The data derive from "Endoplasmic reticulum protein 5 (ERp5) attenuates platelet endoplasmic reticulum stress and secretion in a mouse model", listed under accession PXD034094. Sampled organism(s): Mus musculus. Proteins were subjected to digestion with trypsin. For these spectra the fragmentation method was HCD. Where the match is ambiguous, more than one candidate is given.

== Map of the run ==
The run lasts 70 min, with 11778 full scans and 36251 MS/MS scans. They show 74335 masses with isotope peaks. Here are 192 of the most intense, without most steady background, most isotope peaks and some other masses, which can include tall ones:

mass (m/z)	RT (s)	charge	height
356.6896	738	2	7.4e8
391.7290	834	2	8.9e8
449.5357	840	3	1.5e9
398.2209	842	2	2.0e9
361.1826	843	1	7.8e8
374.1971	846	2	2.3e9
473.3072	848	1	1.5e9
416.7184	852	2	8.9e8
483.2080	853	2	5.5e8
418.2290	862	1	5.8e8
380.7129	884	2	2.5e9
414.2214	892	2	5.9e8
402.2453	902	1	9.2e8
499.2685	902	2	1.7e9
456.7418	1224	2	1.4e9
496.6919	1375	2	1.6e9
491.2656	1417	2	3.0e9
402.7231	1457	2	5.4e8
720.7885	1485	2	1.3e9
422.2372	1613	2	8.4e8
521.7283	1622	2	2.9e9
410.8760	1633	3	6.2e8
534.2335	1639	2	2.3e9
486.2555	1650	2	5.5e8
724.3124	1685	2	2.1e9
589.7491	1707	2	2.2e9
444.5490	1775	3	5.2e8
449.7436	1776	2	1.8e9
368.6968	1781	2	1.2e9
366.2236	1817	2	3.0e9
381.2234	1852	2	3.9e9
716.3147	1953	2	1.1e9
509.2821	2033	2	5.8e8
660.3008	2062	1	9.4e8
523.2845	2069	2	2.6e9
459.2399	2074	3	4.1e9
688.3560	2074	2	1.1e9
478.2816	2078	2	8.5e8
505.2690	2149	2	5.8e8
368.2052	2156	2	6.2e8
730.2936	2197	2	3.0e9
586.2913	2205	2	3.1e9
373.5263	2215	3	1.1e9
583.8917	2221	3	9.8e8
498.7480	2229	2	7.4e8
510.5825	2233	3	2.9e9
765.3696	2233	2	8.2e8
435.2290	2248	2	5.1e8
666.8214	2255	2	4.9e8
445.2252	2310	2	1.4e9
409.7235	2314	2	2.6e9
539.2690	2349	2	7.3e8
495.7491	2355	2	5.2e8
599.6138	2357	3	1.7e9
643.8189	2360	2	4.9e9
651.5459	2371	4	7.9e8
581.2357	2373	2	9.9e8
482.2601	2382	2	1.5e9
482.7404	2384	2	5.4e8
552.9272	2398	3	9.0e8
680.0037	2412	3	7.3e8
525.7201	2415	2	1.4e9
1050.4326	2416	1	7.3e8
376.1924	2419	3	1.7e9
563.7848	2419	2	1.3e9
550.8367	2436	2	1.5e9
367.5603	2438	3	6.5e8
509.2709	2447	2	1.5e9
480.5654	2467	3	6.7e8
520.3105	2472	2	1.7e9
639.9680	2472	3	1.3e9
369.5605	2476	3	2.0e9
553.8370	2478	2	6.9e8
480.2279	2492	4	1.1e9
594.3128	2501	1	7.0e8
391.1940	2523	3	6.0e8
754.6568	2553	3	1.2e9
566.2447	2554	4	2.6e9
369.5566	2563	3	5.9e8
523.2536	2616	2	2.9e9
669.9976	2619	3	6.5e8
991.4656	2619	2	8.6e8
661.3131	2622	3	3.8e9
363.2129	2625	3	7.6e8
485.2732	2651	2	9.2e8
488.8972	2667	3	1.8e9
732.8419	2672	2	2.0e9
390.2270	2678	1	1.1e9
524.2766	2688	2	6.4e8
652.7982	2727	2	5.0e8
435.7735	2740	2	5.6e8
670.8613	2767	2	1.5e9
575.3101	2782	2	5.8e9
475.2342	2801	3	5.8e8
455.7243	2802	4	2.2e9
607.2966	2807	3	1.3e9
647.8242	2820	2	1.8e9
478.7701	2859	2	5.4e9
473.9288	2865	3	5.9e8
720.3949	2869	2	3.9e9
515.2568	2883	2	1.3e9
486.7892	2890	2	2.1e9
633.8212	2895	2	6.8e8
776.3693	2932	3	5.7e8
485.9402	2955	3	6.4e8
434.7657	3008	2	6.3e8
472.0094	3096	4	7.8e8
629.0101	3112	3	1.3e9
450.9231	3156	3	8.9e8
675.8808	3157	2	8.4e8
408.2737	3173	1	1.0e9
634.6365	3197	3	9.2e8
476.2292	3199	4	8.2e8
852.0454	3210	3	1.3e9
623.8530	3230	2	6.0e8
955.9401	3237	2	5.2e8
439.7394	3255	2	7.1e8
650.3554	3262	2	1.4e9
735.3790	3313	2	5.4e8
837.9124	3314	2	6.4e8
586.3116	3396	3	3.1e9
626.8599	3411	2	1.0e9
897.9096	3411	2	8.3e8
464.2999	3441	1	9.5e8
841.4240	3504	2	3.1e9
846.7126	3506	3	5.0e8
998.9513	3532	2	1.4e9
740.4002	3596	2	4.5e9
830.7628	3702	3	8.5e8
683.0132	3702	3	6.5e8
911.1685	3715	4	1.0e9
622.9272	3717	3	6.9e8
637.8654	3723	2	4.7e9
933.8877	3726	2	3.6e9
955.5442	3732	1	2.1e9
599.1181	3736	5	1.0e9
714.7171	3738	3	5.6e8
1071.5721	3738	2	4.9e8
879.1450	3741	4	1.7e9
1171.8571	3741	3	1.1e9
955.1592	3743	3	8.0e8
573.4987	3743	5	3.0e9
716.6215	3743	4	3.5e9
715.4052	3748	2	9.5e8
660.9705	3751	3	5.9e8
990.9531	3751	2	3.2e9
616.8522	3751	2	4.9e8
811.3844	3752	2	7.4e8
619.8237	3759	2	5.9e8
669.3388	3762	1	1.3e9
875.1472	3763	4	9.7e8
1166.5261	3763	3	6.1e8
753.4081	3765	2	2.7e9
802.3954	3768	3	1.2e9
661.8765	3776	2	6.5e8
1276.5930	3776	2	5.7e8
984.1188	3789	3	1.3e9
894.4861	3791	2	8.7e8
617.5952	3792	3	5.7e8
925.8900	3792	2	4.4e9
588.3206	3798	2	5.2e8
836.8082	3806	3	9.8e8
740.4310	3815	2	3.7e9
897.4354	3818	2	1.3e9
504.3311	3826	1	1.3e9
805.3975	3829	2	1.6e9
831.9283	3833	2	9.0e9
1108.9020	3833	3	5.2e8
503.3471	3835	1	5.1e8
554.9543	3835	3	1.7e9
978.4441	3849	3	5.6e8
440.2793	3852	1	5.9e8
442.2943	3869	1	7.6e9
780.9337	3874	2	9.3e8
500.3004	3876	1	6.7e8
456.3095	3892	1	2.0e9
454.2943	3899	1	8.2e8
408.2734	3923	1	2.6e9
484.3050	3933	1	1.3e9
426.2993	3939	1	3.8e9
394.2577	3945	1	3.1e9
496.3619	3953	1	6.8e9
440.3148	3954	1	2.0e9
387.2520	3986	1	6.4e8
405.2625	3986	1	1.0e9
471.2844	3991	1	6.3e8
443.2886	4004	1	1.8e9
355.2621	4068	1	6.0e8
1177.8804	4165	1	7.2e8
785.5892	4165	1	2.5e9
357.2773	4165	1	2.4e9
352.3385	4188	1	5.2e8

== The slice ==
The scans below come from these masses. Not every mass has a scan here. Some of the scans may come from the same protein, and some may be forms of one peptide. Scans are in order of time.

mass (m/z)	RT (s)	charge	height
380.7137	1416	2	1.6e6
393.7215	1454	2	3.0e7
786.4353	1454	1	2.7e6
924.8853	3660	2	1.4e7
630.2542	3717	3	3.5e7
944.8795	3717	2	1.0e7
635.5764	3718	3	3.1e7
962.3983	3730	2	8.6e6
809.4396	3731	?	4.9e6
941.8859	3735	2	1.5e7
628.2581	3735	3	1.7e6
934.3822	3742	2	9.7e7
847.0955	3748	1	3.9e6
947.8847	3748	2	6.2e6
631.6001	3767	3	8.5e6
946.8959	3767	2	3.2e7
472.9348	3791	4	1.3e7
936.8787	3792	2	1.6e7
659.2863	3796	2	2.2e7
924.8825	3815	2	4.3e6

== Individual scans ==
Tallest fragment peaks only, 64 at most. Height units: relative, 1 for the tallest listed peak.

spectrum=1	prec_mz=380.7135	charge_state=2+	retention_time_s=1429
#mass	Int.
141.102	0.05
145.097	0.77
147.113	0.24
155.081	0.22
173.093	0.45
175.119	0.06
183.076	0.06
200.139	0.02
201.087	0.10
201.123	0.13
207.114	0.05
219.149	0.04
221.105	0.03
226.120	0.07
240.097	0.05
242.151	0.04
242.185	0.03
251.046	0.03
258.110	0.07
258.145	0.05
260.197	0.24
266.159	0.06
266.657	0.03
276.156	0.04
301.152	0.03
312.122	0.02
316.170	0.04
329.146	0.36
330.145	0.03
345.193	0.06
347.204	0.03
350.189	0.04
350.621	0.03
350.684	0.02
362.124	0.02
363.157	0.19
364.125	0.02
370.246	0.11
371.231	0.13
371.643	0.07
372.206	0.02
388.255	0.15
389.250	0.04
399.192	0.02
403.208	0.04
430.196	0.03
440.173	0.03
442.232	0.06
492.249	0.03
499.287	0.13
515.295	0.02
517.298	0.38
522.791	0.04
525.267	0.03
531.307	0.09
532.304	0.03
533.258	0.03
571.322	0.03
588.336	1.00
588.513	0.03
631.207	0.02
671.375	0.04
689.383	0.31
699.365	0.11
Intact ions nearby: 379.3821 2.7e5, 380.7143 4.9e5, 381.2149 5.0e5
Likeliest peptide: ATAEQLK
ID confidence: 99%
Alternative assignments: none
Annotation: {"y1": 147.11, "y2": 260.20, "y3": 388.26, "y4": 517.30, "y5": 588.34, "y6": 689.38, "y6^2": 345.19, "b2": 173.09, "y2-H2O": 242.19, "y3-H2O": 370.25, "y3-NH3": 371.23, "y4-H2O": 499.29, "y6-H2O": 671.38, "b2-H2O": 155.08, "b3-H2O": 226.12, "a2": 145.10, "int AE-H2O": 183.08, "int AE": 201.09, "int EQ-H2O": 240.10, "int QL": 242.15, "int EQ": 258.11, "int AEQ": 329.15, "int TAEQ": 430.20, "int AEQL": 442.23}

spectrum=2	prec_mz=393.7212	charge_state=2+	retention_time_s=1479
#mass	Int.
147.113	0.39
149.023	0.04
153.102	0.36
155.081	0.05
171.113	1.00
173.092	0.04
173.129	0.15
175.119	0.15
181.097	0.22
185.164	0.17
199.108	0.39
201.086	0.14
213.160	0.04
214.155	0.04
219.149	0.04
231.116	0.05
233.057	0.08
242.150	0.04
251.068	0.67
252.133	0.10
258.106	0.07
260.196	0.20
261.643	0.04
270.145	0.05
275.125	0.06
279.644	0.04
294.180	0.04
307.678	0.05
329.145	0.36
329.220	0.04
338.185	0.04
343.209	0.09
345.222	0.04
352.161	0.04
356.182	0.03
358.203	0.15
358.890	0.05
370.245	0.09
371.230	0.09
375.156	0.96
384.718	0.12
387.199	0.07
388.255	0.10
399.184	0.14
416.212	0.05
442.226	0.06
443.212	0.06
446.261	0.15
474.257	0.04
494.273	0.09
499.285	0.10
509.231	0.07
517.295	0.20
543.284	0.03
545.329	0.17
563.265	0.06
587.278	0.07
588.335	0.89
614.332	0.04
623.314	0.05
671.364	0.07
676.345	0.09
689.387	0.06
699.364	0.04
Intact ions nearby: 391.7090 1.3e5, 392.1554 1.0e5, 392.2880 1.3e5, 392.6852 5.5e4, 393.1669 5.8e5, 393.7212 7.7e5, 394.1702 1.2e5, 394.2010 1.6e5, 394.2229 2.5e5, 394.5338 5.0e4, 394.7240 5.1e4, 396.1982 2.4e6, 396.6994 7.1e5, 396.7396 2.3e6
Relative to scan 1, the neutral mass is about 26.02 Da heavier. Shared peaks include scan 1's y1, y2, y3, y4, y5 and y6. Shifted by that mass: that scan's b2 to 199.11.
Likeliest peptide: [Delta:H(2)C(2)]-ATAEQLK
ID confidence: 85%
Alternative assignments: none
Annotation: {"y1": 147.11, "y2": 260.20, "y3": 388.26, "y4": 517.30, "y5": 588.34, "y6": 689.39, "b2": 199.11, "b3": 270.15, "b4": 399.18, "y3-H2O": 370.25, "y3-NH3": 371.23, "y4-H2O": 499.29, "b2-H2O": 181.10, "b3-H2O": 252.13, "b5-H2O": 509.23, "a2": 171.11, "a3": 242.15, "precursor-H2O^2": 384.72, "int TA-H2O": 155.08, "int TA": 173.09, "int AE": 201.09, "int AEQ": 329.15, "int AEQL": 442.23}

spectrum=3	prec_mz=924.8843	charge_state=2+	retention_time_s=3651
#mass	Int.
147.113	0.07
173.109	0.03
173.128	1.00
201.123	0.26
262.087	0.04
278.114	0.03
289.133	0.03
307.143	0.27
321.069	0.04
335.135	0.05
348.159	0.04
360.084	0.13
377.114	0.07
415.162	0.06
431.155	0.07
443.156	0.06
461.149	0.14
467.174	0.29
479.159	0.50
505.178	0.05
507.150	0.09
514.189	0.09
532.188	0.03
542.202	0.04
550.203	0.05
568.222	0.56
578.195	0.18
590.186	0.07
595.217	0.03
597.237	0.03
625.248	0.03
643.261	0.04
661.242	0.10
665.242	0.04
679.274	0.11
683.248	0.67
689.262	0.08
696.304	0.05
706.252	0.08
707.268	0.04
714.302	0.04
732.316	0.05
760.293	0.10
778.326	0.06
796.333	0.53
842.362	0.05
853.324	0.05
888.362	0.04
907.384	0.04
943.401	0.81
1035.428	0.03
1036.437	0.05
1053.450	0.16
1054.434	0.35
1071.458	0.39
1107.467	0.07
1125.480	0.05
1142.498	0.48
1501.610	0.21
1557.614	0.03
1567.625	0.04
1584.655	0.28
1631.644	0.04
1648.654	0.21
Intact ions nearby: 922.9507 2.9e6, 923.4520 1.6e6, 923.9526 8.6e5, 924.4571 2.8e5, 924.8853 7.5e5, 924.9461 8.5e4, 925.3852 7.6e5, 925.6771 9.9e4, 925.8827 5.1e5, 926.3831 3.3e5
Likeliest peptide: TVM[Oxidation]DD[Dehydrated]FAQFLDTC[Carbamidomethyl]C[Carbamidomethyl]K
ID confidence: 45%
Alternative assignments: TVM[Oxidation]D[Dehydrated]DFAQFLDTC[Carbamidomethyl]C[Carbamidomethyl]K (40%)
Annotation (first sequence): {"y1": 147.11, "y2": 307.14, "y3": 467.17, "y4": 568.22, "y5": 683.25, "y6": 796.33, "y7": 943.40, "y8": 1071.46, "y9": 1142.50, "y12": 1501.61, "y13": 1648.65, "b2": 201.12, "b3": 348.16, "b6": 707.27, "y2-H2O": 289.13, "y5-H2O": 665.24, "y6-H2O": 778.33, "y8-NH3": 1054.43, "y9-NH3": 1125.48, "y13-CH4SO": 1584.66, "b6-H2O": 689.26, "b7-H2O": 760.29, "b8-CH4SO": 842.36, "b8-H2O": 888.36, "b9-H2O": 1035.43, "a2": 173.13, "a6": 679.27, "int TC[Carbamidomethyl]": 262.09, "int C[Carbamidomethyl]C[Carbamidomethyl]": 321.07, "int M[Oxidation]DD[Dehydrated]": 360.08, "int DTC[Carbamidomethyl]": 377.11, "int DD[Dehydrated]FA": 431.16, "int M[Oxidation]DD[Dehydrated]F": 507.15}

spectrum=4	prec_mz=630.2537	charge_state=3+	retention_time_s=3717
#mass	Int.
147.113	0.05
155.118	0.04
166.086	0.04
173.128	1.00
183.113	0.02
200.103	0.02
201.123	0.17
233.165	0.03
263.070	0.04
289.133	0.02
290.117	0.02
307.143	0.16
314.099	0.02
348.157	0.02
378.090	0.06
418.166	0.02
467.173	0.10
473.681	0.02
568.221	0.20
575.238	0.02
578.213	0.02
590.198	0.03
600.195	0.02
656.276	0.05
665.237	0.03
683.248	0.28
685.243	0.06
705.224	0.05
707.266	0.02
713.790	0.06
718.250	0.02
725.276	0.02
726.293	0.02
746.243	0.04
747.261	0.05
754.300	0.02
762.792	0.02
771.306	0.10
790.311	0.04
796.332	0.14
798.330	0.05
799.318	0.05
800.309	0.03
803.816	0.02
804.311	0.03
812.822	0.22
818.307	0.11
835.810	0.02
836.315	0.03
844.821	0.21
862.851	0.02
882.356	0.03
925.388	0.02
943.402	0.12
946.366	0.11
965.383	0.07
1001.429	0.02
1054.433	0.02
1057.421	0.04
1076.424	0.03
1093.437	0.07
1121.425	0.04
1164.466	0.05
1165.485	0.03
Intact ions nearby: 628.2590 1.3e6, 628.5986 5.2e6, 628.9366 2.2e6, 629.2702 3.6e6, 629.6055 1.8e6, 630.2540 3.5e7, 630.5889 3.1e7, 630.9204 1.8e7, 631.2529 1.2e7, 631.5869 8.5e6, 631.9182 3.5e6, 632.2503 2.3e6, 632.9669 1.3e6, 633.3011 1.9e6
Likeliest peptide: unidentified

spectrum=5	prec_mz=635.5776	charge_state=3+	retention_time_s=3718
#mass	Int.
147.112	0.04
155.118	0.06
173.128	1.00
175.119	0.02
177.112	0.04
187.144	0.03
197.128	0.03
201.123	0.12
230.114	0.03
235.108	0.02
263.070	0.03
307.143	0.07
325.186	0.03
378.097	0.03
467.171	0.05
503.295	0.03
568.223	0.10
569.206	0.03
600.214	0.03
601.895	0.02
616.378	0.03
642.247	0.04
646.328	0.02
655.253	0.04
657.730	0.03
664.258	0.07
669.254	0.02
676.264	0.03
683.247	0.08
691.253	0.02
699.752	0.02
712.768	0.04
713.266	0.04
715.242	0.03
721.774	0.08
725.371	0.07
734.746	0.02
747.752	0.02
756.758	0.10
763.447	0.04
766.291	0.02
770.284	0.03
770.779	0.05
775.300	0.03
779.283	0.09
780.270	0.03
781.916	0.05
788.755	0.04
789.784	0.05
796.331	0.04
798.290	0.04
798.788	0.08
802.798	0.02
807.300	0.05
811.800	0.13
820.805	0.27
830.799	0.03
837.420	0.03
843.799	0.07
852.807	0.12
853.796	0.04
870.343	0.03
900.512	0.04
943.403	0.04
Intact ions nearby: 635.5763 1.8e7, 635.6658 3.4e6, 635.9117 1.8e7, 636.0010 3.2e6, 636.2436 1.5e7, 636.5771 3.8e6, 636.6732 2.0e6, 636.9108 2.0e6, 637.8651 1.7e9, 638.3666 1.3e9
Likeliest peptide: unidentified

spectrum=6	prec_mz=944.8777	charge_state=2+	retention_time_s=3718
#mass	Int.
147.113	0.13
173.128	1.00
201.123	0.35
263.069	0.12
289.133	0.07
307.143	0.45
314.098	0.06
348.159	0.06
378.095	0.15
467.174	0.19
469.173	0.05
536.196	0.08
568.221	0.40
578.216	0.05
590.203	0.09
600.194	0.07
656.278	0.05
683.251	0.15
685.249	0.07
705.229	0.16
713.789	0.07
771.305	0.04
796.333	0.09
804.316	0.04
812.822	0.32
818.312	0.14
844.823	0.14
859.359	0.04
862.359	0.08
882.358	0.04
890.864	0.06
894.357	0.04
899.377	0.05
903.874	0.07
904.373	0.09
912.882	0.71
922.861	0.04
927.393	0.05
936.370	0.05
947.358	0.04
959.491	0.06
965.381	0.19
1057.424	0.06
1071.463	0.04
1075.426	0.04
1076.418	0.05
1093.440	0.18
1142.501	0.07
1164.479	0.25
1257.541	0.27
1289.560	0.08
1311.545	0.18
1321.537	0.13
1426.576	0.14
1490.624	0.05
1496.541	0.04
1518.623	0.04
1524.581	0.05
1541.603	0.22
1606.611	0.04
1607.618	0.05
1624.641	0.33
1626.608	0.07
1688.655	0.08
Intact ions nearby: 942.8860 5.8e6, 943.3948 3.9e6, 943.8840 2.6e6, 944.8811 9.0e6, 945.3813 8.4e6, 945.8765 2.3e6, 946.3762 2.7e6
Likeliest peptide: TVM[Oxidation]DDFAQFLDTC[Carbamidomethyl]C[Carbamidomethyl]K with a sodium ion in place of a proton (+21.982 Da); the site is not settled
ID confidence: 90%
Alternative assignments: none
Annotation: {"y1": 147.11, "y2": 307.14, "y3": 467.17, "y4": 568.22, "y5": 705.23, "y6": 818.31, "y7": 965.38, "y8": 1093.44, "y9": 1164.48, "y10": 1311.55, "y10^2": 656.28, "y11": 1426.58, "y11^2": 713.79, "y12": 1541.60, "y12^2": 771.31, "y13^2": 844.82, "y14^2": 894.36, "b2": 201.12, "b3": 348.16, "b5": 578.22, "b11": 1321.54, "y2-H2O": 289.13, "y8-H2O": 1075.43, "y8-NH3": 1076.42, "y12-NH3": 1524.58, "y13-CH4SO": 1624.64, "y13-CH4SO^2": 812.82, "y14-CH4SO^2": 862.36, "b11-CH4SO": 1257.54, "b13-CH4SO": 1518.62, "a2": 173.13, "precursor-CH4SO^2": 912.88, "precursor-NH3^2": 936.37, "int M[Oxidation]D": 263.07, "int M[Oxidation]DD": 378.10}

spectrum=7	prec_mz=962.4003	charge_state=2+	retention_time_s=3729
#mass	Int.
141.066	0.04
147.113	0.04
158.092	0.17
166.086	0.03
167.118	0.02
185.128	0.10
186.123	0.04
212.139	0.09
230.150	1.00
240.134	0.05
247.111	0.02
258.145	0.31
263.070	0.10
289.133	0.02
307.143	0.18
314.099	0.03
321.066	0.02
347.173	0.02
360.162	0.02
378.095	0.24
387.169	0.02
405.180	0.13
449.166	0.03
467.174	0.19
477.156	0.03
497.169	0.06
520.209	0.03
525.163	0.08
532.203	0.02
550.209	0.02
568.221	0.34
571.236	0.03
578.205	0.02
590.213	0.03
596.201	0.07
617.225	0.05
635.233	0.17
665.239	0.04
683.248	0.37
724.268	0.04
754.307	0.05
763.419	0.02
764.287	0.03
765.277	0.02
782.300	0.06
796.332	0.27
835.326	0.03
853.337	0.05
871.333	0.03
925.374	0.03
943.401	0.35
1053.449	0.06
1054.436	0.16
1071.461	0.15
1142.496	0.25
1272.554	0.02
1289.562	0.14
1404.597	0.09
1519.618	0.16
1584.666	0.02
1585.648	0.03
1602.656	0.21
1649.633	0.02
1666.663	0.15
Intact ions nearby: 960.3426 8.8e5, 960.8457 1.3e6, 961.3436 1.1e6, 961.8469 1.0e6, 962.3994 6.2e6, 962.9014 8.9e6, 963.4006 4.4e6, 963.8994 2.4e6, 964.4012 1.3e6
Relative to scan 6, the neutral mass is about 35.05 Da heavier. The peaks in common include scan 6's y1, y2, y3 and y4.
Likeliest peptide: [Carbamidomethyl]-TVM[Oxidation]DDFAQFLDTC[Carbamidomethyl]C[Carbamidomethyl]K
ID confidence: 60%
Alternative assignments: none
Annotation: {"y1": 147.11, "y2": 307.14, "y3": 467.17, "y4": 568.22, "y5": 683.25, "y6": 796.33, "y7": 943.40, "y8": 1071.46, "y9": 1142.50, "y10": 1289.56, "y11": 1404.60, "y12": 1519.62, "y13": 1666.66, "b2": 258.15, "b3": 405.18, "b4": 520.21, "b5": 635.23, "b6": 782.30, "b7": 853.34, "y2-H2O": 289.13, "y3-H2O": 449.17, "y4-H2O": 550.21, "y5-H2O": 665.24, "y8-H2O": 1053.45, "y8-NH3": 1054.44, "y13-CH4SO": 1602.66, "y13-NH3": 1649.63, "b2-H2O": 240.13, "b3-H2O": 387.17, "b5-CH4SO": 571.24, "b5-H2O": 617.23, "b6-H2O": 764.29, "b7-H2O": 835.33, "a2": 230.15, "a6": 754.31, "int VM[Oxidation]": 247.11, "int M[Oxidation]D": 263.07, "int C[Carbamidomethyl]C[Carbamidomethyl]": 321.07, "int FAQ": 347.17, "int M[Oxidation]DD": 378.10, "int M[Oxidation]DDF": 525.16}

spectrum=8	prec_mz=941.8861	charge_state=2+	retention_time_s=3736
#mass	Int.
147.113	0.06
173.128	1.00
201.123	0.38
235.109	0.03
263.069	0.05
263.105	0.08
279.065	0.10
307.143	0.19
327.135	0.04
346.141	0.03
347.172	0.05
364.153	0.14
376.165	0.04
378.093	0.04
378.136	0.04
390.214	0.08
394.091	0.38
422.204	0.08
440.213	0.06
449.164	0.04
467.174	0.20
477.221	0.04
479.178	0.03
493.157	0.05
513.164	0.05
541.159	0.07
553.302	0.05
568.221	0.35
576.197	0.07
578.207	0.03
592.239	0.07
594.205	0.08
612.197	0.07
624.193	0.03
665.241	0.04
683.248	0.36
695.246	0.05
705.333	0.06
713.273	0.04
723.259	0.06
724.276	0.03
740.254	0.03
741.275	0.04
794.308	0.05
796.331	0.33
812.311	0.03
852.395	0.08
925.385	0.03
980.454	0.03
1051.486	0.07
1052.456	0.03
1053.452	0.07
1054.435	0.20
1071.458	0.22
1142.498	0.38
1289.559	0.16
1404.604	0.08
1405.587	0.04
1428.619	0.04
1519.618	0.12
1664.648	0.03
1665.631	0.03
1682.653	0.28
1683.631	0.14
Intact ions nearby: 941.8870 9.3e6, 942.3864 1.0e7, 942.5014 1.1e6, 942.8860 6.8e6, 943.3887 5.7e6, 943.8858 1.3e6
Against scan 6, the neutral mass is about 5.98 Da lighter. The peaks in common include that scan's b2, y1, y2, y3 and y4.
Likeliest peptide: TVM[Dioxidation]DDFAQFLDTC[Carbamidomethyl]C[Carbamidomethyl]K
ID confidence: 90%
Alternative assignments: none
Annotation: {"y1": 147.11, "y2": 307.14, "y3": 467.17, "y4": 568.22, "y5": 683.25, "y6": 796.33, "y8": 1071.46, "y9": 1142.50, "y10": 1289.56, "y12": 1519.62, "y13": 1682.65, "b2": 201.12, "b3": 364.15, "b4": 479.18, "b5": 594.21, "b6": 741.28, "b7": 812.31, "y3-H2O": 449.16, "y5-H2O": 665.24, "y7-H2O": 925.39, "y8-H2O": 1053.45, "y8-NH3": 1054.44, "y13-H2O": 1664.65, "y13-NH3": 1665.63, "b3-H2O": 346.14, "b5-H2O": 576.20, "b6-H2O": 723.26, "b7-H2O": 794.31, "a2": 173.13, "int VM[Dioxidation]-CO": 235.11, "int VM[Dioxidation]": 263.11, "int M[Dioxidation]D": 279.07, "int FAQ": 347.17, "int M[Dioxidation]DD": 394.09, "int VM[Dioxidation]DD": 493.16, "int M[Dioxidation]DDF": 541.16}

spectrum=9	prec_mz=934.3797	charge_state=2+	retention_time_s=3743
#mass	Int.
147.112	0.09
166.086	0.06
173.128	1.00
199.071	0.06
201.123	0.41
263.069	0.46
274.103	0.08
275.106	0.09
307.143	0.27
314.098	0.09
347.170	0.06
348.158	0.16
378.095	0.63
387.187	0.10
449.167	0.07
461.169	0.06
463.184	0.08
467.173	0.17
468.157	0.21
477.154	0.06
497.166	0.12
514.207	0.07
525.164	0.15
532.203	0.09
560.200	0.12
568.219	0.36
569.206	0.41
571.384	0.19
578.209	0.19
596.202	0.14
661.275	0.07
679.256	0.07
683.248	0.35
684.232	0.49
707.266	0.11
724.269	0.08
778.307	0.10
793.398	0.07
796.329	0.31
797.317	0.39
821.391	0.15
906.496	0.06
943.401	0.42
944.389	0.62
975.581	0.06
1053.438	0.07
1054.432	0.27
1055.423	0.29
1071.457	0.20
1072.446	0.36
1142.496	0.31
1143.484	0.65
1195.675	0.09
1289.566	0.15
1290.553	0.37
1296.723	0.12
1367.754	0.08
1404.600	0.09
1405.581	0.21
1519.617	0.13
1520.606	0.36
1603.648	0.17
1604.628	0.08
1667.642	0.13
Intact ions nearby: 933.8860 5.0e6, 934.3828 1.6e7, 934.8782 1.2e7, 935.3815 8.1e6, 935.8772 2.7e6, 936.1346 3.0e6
Likeliest peptide: no peptide assigned

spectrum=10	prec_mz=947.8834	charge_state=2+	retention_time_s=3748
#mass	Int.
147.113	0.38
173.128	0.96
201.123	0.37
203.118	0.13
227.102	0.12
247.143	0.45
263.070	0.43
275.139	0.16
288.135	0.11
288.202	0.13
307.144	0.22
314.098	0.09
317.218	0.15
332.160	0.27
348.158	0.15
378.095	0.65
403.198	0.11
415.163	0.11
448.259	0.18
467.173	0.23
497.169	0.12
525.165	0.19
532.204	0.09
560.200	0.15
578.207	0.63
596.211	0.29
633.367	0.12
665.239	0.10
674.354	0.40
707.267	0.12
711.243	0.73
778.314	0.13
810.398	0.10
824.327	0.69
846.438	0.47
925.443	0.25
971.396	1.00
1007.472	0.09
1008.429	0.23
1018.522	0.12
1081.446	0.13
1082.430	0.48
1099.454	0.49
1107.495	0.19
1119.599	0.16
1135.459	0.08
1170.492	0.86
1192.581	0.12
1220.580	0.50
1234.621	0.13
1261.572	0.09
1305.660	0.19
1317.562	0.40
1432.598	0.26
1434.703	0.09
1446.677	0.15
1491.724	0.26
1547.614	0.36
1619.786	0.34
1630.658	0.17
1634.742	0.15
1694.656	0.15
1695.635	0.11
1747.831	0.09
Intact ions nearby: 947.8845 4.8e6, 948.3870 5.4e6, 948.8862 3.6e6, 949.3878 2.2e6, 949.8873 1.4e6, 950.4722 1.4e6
Against scan 6, the neutral mass is about 6.01 Da heavier. Recurring here: scan 6's b2, b3, b5, y1, y2 and y3. Moved by the same mass: that scan's y5 to 711.24, y6 to 824.33, y7 to 971.40, y8 to 1099.45, y9 to 1170.49.
Likeliest peptide: TVM[Oxidation]DDFAQFLDT[Formyl]C[Carbamidomethyl]C[Carbamidomethyl]K
ID confidence: 90%
Alternative assignments: none
Annotation: {"y1": 147.11, "y2": 307.14, "y3": 467.17, "y4": 596.21, "y5": 711.24, "y6": 824.33, "y7": 971.40, "y8": 1099.45, "y9": 1170.49, "y10": 1317.56, "y11": 1432.60, "y12": 1547.61, "y13": 1694.66, "b2": 201.12, "b3": 348.16, "b5": 578.21, "y8-H2O": 1081.45, "y8-NH3": 1082.43, "y13-CH4SO": 1630.66, "b5-H2O": 560.20, "b6-H2O": 707.27, "b7-H2O": 778.31, "a2": 173.13, "int M[Oxidation]D": 263.07, "int M[Oxidation]DD": 378.10, "int M[Oxidation]DDF": 525.17}

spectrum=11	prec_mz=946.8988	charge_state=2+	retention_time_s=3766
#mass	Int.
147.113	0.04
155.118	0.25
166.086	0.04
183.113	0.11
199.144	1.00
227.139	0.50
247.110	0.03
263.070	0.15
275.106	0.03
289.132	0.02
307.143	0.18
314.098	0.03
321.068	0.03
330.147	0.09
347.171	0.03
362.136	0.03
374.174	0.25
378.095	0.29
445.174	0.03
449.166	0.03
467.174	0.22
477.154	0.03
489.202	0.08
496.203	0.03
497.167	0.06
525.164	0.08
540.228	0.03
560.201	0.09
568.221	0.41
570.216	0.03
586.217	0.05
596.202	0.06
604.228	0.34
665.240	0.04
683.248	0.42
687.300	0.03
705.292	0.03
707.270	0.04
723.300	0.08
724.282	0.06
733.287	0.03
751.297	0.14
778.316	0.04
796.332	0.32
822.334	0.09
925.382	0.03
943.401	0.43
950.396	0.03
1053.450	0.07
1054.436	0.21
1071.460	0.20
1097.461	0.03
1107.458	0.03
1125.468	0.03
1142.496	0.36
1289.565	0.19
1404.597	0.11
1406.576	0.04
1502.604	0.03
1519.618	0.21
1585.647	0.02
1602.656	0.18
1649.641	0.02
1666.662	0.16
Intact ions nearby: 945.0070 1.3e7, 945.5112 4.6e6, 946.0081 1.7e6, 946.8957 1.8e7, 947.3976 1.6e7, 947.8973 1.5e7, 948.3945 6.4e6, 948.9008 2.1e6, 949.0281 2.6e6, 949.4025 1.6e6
Compared with scan 10, this peptide measures about 1.97 Da lighter. Shared peaks include scan 10's y1, y2 and y3.
Likeliest peptide: [Delta:H(2)C(2)]-TVM[Oxidation]DDFAQFLDTC[Carbamidomethyl]C[Carbamidomethyl]K
ID confidence: 85%
Alternative assignments: none
Annotation: {"y1": 147.11, "y2": 307.14, "y3": 467.17, "y4": 568.22, "y5": 683.25, "y6": 796.33, "y7": 943.40, "y8": 1071.46, "y9": 1142.50, "y10": 1289.57, "y11": 1404.60, "y12": 1519.62, "y13": 1666.66, "b2": 227.14, "b3": 374.17, "b4": 489.20, "b5": 604.23, "b6": 751.30, "b7": 822.33, "b8": 950.40, "b9": 1097.46, "y2-H2O": 289.13, "y3-H2O": 449.17, "y5-H2O": 665.24, "y6-H2O": 778.32, "y7-H2O": 925.38, "y8-H2O": 1053.45, "y8-NH3": 1054.44, "y9-NH3": 1125.47, "y12-NH3": 1502.60, "y13-CH4SO": 1602.66, "y13-NH3": 1649.64, "b5-CH4SO": 540.23, "b5-H2O": 586.22, "b6-CH4SO": 687.30, "b6-H2O": 733.29, "a2": 199.14, "a6": 723.30, "int VM[Oxidation]": 247.11, "int M[Oxidation]D": 263.07, "int C[Carbamidomethyl]C[Carbamidomethyl]": 321.07, "int FAQ": 347.17, "int VM[Oxidation]D": 362.14, "int M[Oxidation]DD": 378.10, "int M[Oxidation]DDF": 525.16}

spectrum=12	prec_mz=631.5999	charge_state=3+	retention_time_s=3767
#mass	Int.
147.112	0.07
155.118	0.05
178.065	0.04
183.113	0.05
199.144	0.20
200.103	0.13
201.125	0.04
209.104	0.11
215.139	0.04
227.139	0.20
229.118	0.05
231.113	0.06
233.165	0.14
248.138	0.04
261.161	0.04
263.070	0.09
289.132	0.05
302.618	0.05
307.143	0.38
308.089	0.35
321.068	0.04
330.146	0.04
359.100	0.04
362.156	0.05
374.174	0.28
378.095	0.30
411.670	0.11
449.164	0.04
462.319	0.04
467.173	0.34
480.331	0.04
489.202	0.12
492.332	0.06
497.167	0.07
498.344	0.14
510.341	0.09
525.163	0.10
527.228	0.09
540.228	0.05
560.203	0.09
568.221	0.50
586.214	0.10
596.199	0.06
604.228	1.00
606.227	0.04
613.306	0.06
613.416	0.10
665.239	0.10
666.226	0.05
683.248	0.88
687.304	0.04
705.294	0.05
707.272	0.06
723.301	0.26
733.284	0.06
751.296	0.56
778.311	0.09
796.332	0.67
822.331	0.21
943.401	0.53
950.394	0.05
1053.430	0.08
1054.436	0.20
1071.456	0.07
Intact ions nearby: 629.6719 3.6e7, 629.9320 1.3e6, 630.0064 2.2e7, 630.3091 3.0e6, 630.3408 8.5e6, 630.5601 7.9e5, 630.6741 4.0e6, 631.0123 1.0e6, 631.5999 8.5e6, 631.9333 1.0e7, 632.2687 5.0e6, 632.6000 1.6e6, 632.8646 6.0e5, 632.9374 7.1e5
The same neutral mass as scan 11, in a different charge state and at about the same time. Shared peaks include that scan's y1, y2, y3, y4, y5, y6, y7 and y8.
Likeliest peptide: [Delta:H(2)C(2)]-TVM[Oxidation]DDFAQFLDTC[Carbamidomethyl]C[Carbamidomethyl]K
ID confidence: 90%
Alternative assignments: none
Annotation: {"y1": 147.11, "y2": 307.14, "y3": 467.17, "y4": 568.22, "y5": 683.25, "y6": 796.33, "y7": 943.40, "y8": 1071.46, "b2": 227.14, "b3": 374.17, "b4": 489.20, "b5": 604.23, "b6": 751.30, "b7": 822.33, "b8": 950.39, "y2-H2O": 289.13, "y3-H2O": 449.16, "y5-H2O": 665.24, "y5-NH3": 666.23, "y8-NH3": 1054.44, "y8-H2O^2": 527.23, "b5-CH4SO": 540.23, "b5-H2O": 586.21, "b6-H2O": 733.28, "a2": 199.14, "a6": 723.30, "int AQ": 200.10, "int LD-CO": 201.13, "int LD": 229.12, "int FL-CO": 233.17, "int FL": 261.16, "int M[Oxidation]D": 263.07, "int C[Carbamidomethyl]C[Carbamidomethyl]": 321.07, "int M[Oxidation]DD": 378.10, "int M[Oxidation]DDF": 525.16}

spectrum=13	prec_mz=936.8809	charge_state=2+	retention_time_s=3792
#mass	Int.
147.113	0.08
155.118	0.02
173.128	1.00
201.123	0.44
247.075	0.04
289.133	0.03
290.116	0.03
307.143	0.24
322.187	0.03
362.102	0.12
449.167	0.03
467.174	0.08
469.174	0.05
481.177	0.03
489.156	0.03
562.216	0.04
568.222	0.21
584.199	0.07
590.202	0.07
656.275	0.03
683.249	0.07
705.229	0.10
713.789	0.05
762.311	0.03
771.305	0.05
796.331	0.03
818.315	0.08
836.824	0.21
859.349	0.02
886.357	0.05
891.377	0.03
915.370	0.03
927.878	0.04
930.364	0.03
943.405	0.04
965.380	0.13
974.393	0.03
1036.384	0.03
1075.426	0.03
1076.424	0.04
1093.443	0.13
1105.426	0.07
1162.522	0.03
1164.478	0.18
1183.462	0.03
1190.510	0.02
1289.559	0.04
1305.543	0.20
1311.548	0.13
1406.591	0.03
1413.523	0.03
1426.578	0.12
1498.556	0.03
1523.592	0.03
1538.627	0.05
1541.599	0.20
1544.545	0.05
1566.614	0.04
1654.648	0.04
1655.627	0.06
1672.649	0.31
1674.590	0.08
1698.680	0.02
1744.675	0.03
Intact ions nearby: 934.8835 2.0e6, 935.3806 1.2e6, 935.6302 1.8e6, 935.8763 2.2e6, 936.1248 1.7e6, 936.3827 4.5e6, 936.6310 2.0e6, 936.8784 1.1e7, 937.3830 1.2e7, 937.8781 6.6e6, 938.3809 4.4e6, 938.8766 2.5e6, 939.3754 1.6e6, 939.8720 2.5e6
Likeliest peptide: not identified

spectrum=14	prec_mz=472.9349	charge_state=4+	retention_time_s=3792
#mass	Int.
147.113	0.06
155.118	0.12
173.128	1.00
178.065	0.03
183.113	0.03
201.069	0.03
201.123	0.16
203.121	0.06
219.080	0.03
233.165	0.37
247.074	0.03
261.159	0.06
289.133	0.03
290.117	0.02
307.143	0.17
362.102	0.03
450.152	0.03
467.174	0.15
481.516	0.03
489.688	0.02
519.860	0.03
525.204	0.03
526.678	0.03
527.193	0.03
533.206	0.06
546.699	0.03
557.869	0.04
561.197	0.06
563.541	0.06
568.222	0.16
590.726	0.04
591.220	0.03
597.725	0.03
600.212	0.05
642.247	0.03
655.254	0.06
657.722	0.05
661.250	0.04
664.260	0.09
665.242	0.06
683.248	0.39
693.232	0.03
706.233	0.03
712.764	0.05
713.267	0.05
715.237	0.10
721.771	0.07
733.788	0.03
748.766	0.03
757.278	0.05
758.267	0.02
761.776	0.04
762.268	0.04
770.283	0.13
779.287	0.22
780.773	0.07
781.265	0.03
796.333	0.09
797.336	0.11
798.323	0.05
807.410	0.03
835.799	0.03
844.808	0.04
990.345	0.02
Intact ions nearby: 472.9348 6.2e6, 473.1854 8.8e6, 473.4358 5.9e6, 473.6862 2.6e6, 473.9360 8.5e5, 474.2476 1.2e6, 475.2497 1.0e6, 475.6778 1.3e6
Likeliest peptide: no peptide assigned

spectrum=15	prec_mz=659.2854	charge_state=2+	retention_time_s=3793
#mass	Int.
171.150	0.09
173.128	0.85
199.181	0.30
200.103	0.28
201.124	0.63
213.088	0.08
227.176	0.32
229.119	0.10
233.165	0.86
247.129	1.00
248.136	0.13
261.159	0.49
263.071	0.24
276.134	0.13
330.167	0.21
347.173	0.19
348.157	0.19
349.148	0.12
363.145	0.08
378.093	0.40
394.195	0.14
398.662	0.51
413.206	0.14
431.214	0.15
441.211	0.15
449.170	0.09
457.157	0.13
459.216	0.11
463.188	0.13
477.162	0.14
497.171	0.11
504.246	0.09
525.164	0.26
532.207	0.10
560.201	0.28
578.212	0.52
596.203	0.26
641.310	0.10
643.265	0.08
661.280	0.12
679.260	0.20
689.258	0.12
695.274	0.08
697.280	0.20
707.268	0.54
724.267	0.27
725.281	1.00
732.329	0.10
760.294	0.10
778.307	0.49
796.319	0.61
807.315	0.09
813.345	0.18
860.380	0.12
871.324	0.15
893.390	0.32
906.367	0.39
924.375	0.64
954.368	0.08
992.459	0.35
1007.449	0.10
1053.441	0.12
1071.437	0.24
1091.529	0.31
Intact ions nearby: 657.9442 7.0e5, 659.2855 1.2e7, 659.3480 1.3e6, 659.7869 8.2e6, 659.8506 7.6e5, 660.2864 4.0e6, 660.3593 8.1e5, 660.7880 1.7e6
Relative to scan 6, the neutral mass is about 571.18 Da lighter. The peaks in common include scan 6's b2, b3 and b5. Moved by the same mass: scan 6's y6 to 247.13 (y2 here), y7 to 394.20 (y3 here).
Likeliest peptide: TVM[Oxidation]DDFAQFLD
ID confidence: 99%
Alternative assignments: none
Annotation: {"y2": 247.13, "y3": 394.20, "b2": 201.12, "b3": 348.16, "b4": 463.19, "b5": 578.21, "b6": 725.28, "b7": 796.32, "b8": 924.38, "b9": 1071.44, "y2-H2O": 229.12, "y4-H2O": 504.25, "b5-H2O": 560.20, "b6-CH4SO": 661.28, "b6-H2O": 707.27, "b7-H2O": 778.31, "b8-CH4SO": 860.38, "b8-H2O": 906.37, "b9-CH4SO": 1007.45, "b9-H2O": 1053.44, "a2": 173.13, "int AQ": 200.10, "int FL-CO": 233.17, "int FL": 261.16, "int M[Oxidation]D": 263.07, "int QF": 276.13, "int FAQ": 347.17, "int M[Oxidation]DD": 378.09, "int DDFA": 449.17, "int VM[Oxidation]DD": 477.16, "int M[Oxidation]DDF": 525.16}

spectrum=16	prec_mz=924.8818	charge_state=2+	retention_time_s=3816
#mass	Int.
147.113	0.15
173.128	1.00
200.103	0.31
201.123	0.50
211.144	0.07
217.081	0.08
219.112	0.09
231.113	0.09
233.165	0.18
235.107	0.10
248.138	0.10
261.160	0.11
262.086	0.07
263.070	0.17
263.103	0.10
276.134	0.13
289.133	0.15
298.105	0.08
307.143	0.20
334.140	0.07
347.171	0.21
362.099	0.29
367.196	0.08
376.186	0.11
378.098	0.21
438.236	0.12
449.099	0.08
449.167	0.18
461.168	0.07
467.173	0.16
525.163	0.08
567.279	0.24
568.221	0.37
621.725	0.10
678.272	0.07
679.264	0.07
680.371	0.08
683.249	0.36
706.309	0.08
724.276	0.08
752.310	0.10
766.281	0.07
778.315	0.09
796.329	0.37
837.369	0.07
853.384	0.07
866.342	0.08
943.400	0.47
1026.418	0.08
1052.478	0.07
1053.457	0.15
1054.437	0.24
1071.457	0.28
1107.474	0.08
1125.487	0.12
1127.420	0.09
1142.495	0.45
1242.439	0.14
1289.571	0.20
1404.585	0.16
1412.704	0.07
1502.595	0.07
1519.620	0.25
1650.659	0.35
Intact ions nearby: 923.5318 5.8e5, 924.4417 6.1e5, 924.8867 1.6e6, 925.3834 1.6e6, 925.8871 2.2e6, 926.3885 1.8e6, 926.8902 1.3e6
Likeliest peptide: T[Dehydrated]VM[Oxidation]DDFAQFLDTC[Carbamidomethyl]C[Carbamidomethyl]K
ID confidence: 50%
Alternative assignments: TVM[Oxidation]D[Dehydrated]DFAQFLDTC[Carbamidomethyl]C[Carbamidomethyl]K (35%)
Annotation (first sequence): {"y1": 147.11, "y2": 307.14, "y3": 467.17, "y4": 568.22, "y5": 683.25, "y6": 796.33, "y7": 943.40, "y8": 1071.46, "y9": 1142.50, "y10": 1289.57, "y11": 1404.59, "y12": 1519.62, "b7": 778.32, "y2-H2O": 289.13, "y8-H2O": 1053.46, "y8-NH3": 1054.44, "y12-NH3": 1502.60, "int DFA": 334.14, "int FAQ": 347.17, "int FLD": 376.19, "int M[Oxidation]DD": 378.10, "int DDFA": 449.17, "int M[Oxidation]DDF": 525.16}

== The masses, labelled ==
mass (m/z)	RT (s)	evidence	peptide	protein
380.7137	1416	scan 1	ATAEQLK	Alb
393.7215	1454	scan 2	[Delta:H(2)C(2)]-ATAEQLK	Alb
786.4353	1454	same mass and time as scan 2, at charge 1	[Delta:H(2)C(2)]-ATAEQLK	Alb
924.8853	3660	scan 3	TVM[Oxidation]DD[Dehydrated]FAQFLDTC[Carbamidomethyl]C[Carbamidomethyl]K (site uncertain)	Alb
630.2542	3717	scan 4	unknown	-
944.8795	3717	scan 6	TVM[Oxidation]DDFAQFLDTC[Carbamidomethyl]C[Carbamidomethyl]K plus a sodium ion in place of a proton (+21.982 Da), site not determined	Alb
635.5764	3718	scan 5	unknown	-
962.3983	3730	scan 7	[Carbamidomethyl]-TVM[Oxidation]DDFAQFLDTC[Carbamidomethyl]C[Carbamidomethyl]K (uncertain)	Alb, if the peptide is right
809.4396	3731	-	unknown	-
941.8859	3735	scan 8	TVM[Dioxidation]DDFAQFLDTC[Carbamidomethyl]C[Carbamidomethyl]K	Alb
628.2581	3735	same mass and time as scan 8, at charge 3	TVM[Dioxidation]DDFAQFLDTC[Carbamidomethyl]C[Carbamidomethyl]K	Alb
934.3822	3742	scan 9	unknown	-
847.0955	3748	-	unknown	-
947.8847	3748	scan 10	TVM[Oxidation]DDFAQFLDT[Formyl]C[Carbamidomethyl]C[Carbamidomethyl]K	Alb
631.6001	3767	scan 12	[Delta:H(2)C(2)]-TVM[Oxidation]DDFAQFLDTC[Carbamidomethyl]C[Carbamidomethyl]K	Alb
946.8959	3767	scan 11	[Delta:H(2)C(2)]-TVM[Oxidation]DDFAQFLDTC[Carbamidomethyl]C[Carbamidomethyl]K	Alb
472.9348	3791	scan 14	unknown	-
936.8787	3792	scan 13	unknown	-
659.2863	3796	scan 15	TVM[Oxidation]DDFAQFLD	Alb
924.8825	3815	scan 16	T[Dehydrated]VM[Oxidation]DDFAQFLDTC[Carbamidomethyl]C[Carbamidomethyl]K (site uncertain)	Alb

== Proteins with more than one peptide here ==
- Scans 1, 2, 3, 6, 8, 10, 11, 12, 15 and 16: 3 peptides of Albumin (Alb, P07724). These scans cover residues 563-584 of its 608 residues. Scan 7 may belong here too.